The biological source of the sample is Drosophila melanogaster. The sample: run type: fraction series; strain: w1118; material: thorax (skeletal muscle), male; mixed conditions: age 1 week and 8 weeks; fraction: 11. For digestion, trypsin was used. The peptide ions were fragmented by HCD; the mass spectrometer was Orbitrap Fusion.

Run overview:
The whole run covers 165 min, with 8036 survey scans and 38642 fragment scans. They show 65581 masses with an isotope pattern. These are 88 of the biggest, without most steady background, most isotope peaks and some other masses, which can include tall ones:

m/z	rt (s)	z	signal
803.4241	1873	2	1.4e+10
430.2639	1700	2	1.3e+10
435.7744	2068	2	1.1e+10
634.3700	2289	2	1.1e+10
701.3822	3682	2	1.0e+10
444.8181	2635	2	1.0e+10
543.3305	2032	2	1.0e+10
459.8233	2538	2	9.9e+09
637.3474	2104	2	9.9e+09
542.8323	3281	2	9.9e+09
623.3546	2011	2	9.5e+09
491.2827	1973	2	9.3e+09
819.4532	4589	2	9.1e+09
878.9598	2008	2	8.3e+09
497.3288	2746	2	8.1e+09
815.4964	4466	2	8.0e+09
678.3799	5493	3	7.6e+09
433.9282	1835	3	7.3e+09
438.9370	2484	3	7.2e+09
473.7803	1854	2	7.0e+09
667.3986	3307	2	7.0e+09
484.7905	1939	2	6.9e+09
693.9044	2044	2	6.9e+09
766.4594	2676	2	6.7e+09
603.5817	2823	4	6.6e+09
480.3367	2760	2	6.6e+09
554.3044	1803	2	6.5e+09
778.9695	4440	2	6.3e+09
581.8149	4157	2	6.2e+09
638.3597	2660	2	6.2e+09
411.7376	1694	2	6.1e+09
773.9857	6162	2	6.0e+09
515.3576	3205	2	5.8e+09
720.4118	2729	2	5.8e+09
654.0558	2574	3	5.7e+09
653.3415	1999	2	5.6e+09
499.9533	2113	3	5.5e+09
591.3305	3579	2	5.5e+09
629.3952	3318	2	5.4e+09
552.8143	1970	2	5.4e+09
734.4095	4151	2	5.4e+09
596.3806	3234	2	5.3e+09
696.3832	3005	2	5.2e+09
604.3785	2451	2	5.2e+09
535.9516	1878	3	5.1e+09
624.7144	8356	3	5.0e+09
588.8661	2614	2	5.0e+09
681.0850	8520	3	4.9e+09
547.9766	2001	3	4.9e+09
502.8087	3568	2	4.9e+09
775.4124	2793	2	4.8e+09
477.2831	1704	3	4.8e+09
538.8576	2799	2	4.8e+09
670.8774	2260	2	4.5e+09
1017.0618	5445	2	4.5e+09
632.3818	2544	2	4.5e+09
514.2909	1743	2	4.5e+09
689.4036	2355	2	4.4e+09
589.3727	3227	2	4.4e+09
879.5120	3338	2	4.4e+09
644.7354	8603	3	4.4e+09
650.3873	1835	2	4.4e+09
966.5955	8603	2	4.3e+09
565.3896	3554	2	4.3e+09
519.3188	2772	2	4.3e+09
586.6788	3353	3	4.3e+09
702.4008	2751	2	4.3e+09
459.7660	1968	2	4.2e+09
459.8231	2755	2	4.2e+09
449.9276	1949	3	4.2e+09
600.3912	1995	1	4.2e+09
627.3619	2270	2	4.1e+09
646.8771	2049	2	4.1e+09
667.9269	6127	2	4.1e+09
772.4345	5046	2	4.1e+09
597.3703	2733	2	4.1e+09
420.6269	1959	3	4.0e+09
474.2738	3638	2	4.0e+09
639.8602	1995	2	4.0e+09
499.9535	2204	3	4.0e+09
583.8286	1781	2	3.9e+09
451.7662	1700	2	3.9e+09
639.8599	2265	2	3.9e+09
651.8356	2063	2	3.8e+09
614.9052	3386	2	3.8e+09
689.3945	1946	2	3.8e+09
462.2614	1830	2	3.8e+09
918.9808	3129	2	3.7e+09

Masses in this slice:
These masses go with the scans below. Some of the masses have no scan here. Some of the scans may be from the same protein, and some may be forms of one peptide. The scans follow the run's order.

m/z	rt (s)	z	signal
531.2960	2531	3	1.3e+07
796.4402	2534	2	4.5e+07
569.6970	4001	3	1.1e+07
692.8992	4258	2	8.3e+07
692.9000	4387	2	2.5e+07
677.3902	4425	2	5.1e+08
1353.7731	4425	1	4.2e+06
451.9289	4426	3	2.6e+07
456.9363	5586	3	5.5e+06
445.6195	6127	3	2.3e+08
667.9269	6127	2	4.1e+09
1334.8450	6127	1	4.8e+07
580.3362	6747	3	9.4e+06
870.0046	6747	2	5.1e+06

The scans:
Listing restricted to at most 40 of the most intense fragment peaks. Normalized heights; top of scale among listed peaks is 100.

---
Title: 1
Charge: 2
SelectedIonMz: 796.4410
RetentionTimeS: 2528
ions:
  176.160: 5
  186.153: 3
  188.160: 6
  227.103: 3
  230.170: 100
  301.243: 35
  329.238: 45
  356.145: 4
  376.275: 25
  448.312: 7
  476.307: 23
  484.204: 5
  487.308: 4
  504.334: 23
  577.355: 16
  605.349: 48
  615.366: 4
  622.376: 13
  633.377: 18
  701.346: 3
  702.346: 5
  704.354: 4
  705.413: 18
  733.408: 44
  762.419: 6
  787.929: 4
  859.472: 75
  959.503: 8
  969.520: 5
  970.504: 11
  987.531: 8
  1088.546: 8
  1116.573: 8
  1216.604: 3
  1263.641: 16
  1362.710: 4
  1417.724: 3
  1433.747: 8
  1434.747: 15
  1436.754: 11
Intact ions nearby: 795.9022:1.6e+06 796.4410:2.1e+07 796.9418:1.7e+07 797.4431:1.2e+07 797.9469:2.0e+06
Suggested sequence: (tmt)-VFEQPEEQK(tmt)
Reliability: firm, 99%
Lower-ranked matches: none found
From: Glycerate kinase (Glyctk, Q9VQC4)
What each peak is: 227.103 [int. PE]; 230.170 [cleaved tag]; 301.243 [a1]; 329.238 [b1]; 356.145 [int. PEE]; 376.275 [y1]; 448.312 [a2]; 476.307 [b2]; 484.204 [int. EQPE]; 487.308 [y2-NH3]; 504.334 [y2]; 577.355 [a3]; 605.349 [b3]; 615.366 [y3-H2O]; 633.377 [y3]; 705.413 [a4]; 733.408 [b4]; 762.419 [y4]; 787.929 [p-NH3 2+]; 859.472 [y5]; 959.503 [b6]; 969.520 [y6-H2O]; 970.504 [y6-NH3]; 987.531 [y6]; 1088.546 [b7]; 1116.573 [y7]; 1216.604 [b8]; 1263.641 [y8]

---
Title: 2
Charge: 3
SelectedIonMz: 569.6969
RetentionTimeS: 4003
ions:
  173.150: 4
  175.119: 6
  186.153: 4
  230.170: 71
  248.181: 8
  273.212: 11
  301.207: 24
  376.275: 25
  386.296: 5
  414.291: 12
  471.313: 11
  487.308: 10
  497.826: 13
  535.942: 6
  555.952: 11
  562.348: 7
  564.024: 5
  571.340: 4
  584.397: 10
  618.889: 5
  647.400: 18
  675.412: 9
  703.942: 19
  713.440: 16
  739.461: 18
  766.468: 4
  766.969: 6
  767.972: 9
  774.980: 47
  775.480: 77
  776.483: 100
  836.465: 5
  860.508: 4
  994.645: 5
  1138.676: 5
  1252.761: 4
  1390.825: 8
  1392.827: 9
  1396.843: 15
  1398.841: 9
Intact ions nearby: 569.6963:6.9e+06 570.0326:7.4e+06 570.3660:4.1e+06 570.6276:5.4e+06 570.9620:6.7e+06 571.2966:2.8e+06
Suggested sequence: (tmt)-ALGLEFNK(tmt)K(tmt)
Reliability: firm, 99%
Lower-ranked matches: none found
From: Inactive glutathione S-transferase D3 (GstD3, Q9VG97)
What each peak is: 230.170 [cleaved tag]; 273.212 [a1]; 301.207 [b1]; 376.275 [y1]; 386.296 [a2]; 414.291 [b2]; 471.313 [b3]; 497.826 [y4 2+]; 562.348 [y5 2+]; 564.024 [p-NH3 3+]; 584.397 [b4]; 618.889 [y6 2+]; 647.400 [y7 2+]; 703.942 [y8 2+]; 713.440 [b5]; 860.508 [b6]; 994.645 [y4]

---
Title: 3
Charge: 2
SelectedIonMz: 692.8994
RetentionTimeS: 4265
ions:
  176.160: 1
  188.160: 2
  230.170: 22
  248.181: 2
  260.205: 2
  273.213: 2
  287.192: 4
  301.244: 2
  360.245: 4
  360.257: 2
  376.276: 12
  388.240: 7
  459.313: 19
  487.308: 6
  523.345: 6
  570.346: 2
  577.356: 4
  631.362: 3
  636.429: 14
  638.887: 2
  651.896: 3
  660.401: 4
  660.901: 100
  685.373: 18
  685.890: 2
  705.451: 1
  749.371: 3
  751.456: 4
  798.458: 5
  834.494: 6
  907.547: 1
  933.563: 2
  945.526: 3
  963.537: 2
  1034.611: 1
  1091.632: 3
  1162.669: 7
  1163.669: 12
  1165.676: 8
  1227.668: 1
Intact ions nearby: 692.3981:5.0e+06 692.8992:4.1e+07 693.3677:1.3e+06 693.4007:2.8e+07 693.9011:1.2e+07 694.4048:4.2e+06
Suggested sequence: (tmt)-GTVM(ox)DLFK(tmt)
Reliability: firm, 99%
Lower-ranked matches: none found
From: GH17672p (Dmel\CG1213, Q7JVN6)
What each peak is: 230.170 [cleaved tag]; 287.192 [b1]; 360.245 [a2]; 376.276 [y1]; 388.240 [b2]; 459.313 [a3]; 487.308 [b3]; 523.345 [y2]; 570.346 [b4-CH4SO]; 636.429 [y3]; 660.901 [p-CH4SO 2+]; 685.373 [b5-CH4SO]; 749.371 [b5]; 751.456 [y4]; 798.458 [b6-CH4SO]; 834.494 [y5-CH4SO]; 933.563 [y6-CH4SO]; 945.526 [b7-CH4SO]; 1034.611 [y7-CH4SO]

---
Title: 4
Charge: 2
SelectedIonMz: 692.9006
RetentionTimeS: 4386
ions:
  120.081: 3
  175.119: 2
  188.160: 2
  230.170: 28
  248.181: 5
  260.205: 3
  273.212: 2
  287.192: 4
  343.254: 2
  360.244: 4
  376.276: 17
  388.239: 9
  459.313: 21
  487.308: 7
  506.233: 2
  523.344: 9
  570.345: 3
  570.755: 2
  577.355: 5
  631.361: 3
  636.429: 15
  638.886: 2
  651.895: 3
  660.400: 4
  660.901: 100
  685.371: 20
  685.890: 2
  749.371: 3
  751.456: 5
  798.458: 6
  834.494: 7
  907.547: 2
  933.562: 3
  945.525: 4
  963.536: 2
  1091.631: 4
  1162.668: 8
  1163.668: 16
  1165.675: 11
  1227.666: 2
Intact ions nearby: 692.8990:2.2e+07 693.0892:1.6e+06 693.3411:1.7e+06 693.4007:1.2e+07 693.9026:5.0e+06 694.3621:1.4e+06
The same precursor as scan 3, but 2 min later. Shared peaks include scan 3's b1, b2, b3, b5, y1, y2, y3 and y4.
Suggested sequence: (tmt)-GTVM(ox)DLFK(tmt)
Reliability: firm, 99%
Lower-ranked matches: none found
From: GH17672p (Dmel\CG1213, Q7JVN6)
What each peak is: 120.081 [F immonium]; 230.170 [cleaved tag]; 287.192 [b1]; 360.244 [a2]; 376.276 [y1]; 388.239 [b2]; 459.313 [a3]; 487.308 [b3]; 523.344 [y2]; 570.345 [b4-CH4SO]; 636.429 [y3]; 660.901 [p-CH4SO 2+]; 685.371 [b5-CH4SO]; 749.371 [b5]; 751.456 [y4]; 798.458 [b6-CH4SO]; 834.494 [y5-CH4SO]; 933.562 [y6-CH4SO]; 945.525 [b7-CH4SO]

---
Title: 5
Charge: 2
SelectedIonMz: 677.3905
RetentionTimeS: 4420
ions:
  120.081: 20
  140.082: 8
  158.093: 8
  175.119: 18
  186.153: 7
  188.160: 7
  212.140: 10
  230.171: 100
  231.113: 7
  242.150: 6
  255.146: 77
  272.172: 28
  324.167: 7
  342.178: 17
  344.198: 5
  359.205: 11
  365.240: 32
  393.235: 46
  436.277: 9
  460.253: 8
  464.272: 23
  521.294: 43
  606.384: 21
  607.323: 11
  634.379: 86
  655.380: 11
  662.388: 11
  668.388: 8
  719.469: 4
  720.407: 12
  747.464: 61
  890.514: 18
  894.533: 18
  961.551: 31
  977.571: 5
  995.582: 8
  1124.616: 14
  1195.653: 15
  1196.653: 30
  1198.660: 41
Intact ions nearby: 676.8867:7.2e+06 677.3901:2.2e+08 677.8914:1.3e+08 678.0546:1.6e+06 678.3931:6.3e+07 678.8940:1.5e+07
Suggested sequence: (tmt)-YAGIIFTSPR
Reliability: firm, 99%
Lower-ranked matches: none found
From: Uroporphyrinogen-III synthase (Uros1, Q9W3B3)
What each peak is: 120.081 [F immonium]; 158.093 [y1-NH3]; 175.119 [y1]; 230.171 [cleaved tag]; 242.150 [int. AGI]; 255.146 [y2-NH3]; 272.172 [y2]; 342.178 [y3-NH3]; 359.205 [y3]; 365.240 [a1]; 393.235 [b1]; 436.277 [a2]; 460.253 [y4]; 464.272 [b2]; 521.294 [b3]; 606.384 [a4]; 607.323 [y5]; 634.379 [b4]; 668.388 [p-H2O 2+]; 719.469 [a5]; 720.407 [y6]; 747.464 [b5]; 890.514 [y8]; 894.533 [b6]; 961.551 [y9]; 977.571 [b7-H2O]; 995.582 [b7]

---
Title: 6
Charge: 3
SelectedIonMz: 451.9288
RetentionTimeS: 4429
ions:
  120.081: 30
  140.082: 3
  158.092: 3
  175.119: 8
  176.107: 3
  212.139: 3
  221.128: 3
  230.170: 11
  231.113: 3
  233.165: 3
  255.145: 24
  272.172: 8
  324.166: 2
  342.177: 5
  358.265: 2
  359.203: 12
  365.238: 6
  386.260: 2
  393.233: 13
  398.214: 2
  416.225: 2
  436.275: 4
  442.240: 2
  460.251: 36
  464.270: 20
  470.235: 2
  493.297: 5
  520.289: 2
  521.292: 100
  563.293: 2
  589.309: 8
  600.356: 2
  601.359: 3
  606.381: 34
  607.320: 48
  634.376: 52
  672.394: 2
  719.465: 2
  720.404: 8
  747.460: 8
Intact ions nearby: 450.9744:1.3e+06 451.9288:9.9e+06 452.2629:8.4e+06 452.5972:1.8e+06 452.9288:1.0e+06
The same neutral mass as scan 5, at another charge and at about the same time. Recurring here: scan 5's b4, b5, y1, y2, y3, y4, y5 and y6.
Suggested sequence: (tmt)-YAGIIFTSPR
Reliability: firm, 99%
Lower-ranked matches: none found
From: Uroporphyrinogen-III synthase (Uros1, Q9W3B3)
What each peak is: 120.081 [F immonium]; 158.092 [y1-NH3]; 175.119 [y1]; 230.170 [cleaved tag]; 255.145 [y2-NH3]; 272.172 [y2]; 342.177 [y3-NH3]; 359.203 [y3]; 365.238 [a1]; 393.233 [b1]; 436.275 [a2]; 442.240 [y4-H2O]; 460.251 [y4]; 464.270 [b2]; 493.297 [a3]; 521.292 [b3]; 589.309 [y5-H2O]; 606.381 [a4]; 607.320 [y5]; 634.376 [b4]; 719.465 [a5]; 720.404 [y6]; 747.460 [b5]

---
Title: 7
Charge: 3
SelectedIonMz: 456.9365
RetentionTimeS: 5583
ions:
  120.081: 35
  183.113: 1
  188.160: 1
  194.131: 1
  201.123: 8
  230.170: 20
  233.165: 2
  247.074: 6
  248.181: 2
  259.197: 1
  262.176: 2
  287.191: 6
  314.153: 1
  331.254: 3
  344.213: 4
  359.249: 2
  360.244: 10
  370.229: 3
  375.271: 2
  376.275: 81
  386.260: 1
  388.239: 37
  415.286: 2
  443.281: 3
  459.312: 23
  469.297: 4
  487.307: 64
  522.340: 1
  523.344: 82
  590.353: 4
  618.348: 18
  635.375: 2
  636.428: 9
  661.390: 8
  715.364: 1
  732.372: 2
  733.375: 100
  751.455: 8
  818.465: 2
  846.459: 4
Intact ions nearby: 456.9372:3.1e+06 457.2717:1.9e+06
Relative to scan 3, the neutral mass is about 16.00 Da lighter. Shared peaks include that scan's b1, b2, b3, y1, y2, y3 and y4. Shifted by that mass: that scan's b5 to 733.375.
Suggested sequence: (tmt)-GTVMDLFK(tmt)
Reliability: firm, 99%
Lower-ranked matches: none found
From: GH17672p (Dmel\CG1213, Q7JVN6)
What each peak is: 120.081 [F immonium]; 183.113 [int. TV-H2O]; 201.123 [int. TV]; 230.170 [cleaved tag]; 247.074 [int. MD]; 259.197 [a1]; 262.176 [y2 2+]; 287.191 [b1]; 359.249 [y1-NH3]; 360.244 [a2]; 370.229 [b2-H2O]; 376.275 [y1]; 388.239 [b2]; 459.312 [a3]; 469.297 [b3-H2O]; 487.307 [b3]; 523.344 [y2]; 590.353 [a4]; 618.348 [b4]; 636.428 [y3]; 715.364 [b5-H2O]; 733.375 [b5]; 751.455 [y4]; 818.465 [a6]; 846.459 [b6]

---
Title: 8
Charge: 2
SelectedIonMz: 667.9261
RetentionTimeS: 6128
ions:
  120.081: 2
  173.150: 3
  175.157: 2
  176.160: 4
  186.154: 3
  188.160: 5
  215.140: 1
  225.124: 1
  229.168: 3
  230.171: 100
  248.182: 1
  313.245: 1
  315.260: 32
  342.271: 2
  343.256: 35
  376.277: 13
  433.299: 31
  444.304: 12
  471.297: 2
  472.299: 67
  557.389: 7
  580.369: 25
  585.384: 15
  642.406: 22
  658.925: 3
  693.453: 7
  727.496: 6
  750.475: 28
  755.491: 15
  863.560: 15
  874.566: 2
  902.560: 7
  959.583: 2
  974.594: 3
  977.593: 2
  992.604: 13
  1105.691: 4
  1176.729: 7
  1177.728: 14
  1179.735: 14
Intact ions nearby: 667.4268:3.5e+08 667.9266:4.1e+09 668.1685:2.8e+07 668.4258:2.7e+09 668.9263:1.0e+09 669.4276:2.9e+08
Suggested sequence: (tmt)-IEIGLFGK(tmt)
Reliability: firm, 99%
Lower-ranked matches: none found
From: Peptidyl-prolyl cis-trans isomerase (Dmel\CG2852, Q9W227)
What each peak is: 120.081 [F immonium]; 230.171 [cleaved tag]; 315.260 [a1]; 343.256 [b1]; 376.277 [y1]; 433.299 [y2]; 444.304 [a2]; 472.299 [b2]; 557.389 [a3]; 580.369 [y3]; 585.384 [b3]; 642.406 [b4]; 658.925 [p-H2O 2+]; 693.453 [y4]; 727.496 [a5]; 750.475 [y5]; 755.491 [b5]; 863.560 [y6]; 874.566 [a6]; 902.560 [b6]; 959.583 [b7]; 974.594 [y7-H2O]; 992.604 [y7]

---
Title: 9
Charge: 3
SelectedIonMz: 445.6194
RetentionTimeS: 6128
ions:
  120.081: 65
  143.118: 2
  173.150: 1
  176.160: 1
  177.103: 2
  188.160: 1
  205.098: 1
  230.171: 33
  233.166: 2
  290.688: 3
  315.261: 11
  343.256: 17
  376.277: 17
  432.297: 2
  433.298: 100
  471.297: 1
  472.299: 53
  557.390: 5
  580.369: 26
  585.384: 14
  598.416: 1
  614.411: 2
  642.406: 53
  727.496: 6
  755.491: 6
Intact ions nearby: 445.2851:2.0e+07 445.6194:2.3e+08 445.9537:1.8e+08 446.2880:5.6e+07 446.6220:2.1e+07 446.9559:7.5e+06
The same neutral mass as scan 8, at another charge and at about the same time. Shared peaks include scan 8's b1, b2, b3, b4, b5, y1, y2 and y3.
Suggested sequence: (tmt)-IEIGLFGK(tmt)
Reliability: firm, 99%
Lower-ranked matches: none found
From: Peptidyl-prolyl cis-trans isomerase (Dmel\CG2852, Q9W227)
What each peak is: 120.081 [F immonium]; 177.103 [int. FG-CO]; 205.098 [int. FG]; 230.171 [cleaved tag]; 290.688 [y3 2+]; 315.261 [a1]; 343.256 [b1]; 376.277 [y1]; 433.298 [y2]; 472.299 [b2]; 557.390 [a3]; 580.369 [y3]; 585.384 [b3]; 614.411 [a4]; 642.406 [b4]; 727.496 [a5]; 755.491 [b5]

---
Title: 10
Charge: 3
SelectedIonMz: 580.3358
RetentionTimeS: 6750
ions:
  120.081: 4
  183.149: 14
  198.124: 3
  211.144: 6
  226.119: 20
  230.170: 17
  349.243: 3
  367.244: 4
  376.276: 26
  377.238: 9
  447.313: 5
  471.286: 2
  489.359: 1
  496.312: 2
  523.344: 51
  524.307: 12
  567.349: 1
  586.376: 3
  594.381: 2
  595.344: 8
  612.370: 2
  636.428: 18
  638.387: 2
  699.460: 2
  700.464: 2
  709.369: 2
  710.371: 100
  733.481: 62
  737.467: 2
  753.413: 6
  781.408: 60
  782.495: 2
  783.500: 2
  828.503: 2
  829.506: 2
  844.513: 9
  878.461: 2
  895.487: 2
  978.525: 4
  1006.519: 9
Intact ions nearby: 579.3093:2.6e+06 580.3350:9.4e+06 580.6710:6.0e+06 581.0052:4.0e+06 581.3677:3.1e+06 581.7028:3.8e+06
Suggested sequence: (tmt)-FFADAPQPLFK(tmt)
Reliability: firm, 99%
Lower-ranked matches: none found
From: RNA helicase aquarius (salsa, Q7KSN8)
What each peak is: 120.081 [F immonium]; 183.149 [int. PL-CO]; 198.124 [int. PQ-CO]; 211.144 [int. PL]; 226.119 [int. PQ]; 230.170 [cleaved tag]; 349.243 [a1]; 367.244 [y4 2+]; 376.276 [y1]; 377.238 [b1]; 471.286 [y6-NH3 2+]; 496.312 [a2]; 523.344 [y2]; 524.307 [b2]; 567.349 [a3]; 595.344 [b3]; 636.428 [y3]; 710.371 [b4]; 733.481 [y4]; 753.413 [a5]; 781.408 [b5]; 844.513 [y5-NH3]; 878.461 [b6]; 978.525 [a7]; 1006.519 [b7]

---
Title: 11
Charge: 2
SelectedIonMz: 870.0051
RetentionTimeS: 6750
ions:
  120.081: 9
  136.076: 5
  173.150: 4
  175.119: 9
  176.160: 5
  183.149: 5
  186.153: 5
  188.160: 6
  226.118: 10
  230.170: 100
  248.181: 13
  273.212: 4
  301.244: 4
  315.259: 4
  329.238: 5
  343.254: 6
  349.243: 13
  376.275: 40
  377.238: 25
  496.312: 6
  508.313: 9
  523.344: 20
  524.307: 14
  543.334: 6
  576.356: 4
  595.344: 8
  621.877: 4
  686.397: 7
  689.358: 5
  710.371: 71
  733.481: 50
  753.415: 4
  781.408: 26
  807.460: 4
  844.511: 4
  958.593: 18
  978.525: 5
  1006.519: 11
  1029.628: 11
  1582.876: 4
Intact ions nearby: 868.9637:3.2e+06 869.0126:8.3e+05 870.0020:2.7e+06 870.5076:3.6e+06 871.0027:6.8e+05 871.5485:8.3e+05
Same neutral mass as scan 10, in a different charge state and at about the same time. Recurring here: scan 10's b2, b3, b4, b5, b7, y1, y2 and y4.
Suggested sequence: (tmt)-FFADAPQPLFK(tmt)
Reliability: good, 90%
Lower-ranked matches: none found
From: RNA helicase aquarius (salsa, Q7KSN8)
What each peak is: 120.081 [F immonium]; 226.118 [int. PQ]; 230.170 [cleaved tag]; 349.243 [a1]; 376.275 [y1]; 377.238 [b1]; 496.312 [a2]; 523.344 [y2]; 524.307 [b2]; 595.344 [b3]; 710.371 [b4]; 733.481 [y4]; 753.415 [a5]; 781.408 [b5]; 844.511 [y5-NH3]; 958.593 [y6]; 978.525 [a7]; 1006.519 [b7]; 1029.628 [y7]

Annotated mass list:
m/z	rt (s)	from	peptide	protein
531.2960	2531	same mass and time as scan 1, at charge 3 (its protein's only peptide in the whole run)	(tmt)-VFEQPEEQK(tmt)	Glyctk (rests on one peptide)
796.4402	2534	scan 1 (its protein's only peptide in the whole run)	(tmt)-VFEQPEEQK(tmt)	Glyctk (rests on one peptide)
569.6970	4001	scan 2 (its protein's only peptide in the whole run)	(tmt)-ALGLEFNK(tmt)K(tmt)	GstD3 (rests on one peptide)
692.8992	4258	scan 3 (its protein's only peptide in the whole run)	(tmt)-GTVM(ox)DLFK(tmt)	GH17672p (Q7JVN6) (rests on one peptide)
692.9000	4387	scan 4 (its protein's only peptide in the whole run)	(tmt)-GTVM(ox)DLFK(tmt)	GH17672p (Q7JVN6) (rests on one peptide)
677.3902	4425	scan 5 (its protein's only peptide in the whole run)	(tmt)-YAGIIFTSPR	Uros1 (rests on one peptide)
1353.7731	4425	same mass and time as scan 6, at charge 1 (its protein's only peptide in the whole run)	(tmt)-YAGIIFTSPR	Uros1 (rests on one peptide)
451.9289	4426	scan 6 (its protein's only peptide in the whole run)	(tmt)-YAGIIFTSPR	Uros1 (rests on one peptide)
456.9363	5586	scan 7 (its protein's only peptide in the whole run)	(tmt)-GTVMDLFK(tmt)	GH17672p (Q7JVN6) (rests on one peptide)
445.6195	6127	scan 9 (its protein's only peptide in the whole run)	(tmt)-IEIGLFGK(tmt)	Peptidyl-prolyl cis-trans isomerase (Q9W227) (rests on one peptide)
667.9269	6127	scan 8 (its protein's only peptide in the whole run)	(tmt)-IEIGLFGK(tmt)	Peptidyl-prolyl cis-trans isomerase (Q9W227) (rests on one peptide)
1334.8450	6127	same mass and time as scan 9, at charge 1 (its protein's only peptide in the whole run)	(tmt)-IEIGLFGK(tmt)	Peptidyl-prolyl cis-trans isomerase (Q9W227) (rests on one peptide)
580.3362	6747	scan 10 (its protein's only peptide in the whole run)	(tmt)-FFADAPQPLFK(tmt)	salsa (rests on one peptide)
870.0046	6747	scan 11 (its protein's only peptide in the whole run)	(tmt)-FFADAPQPLFK(tmt)	salsa (rests on one peptide)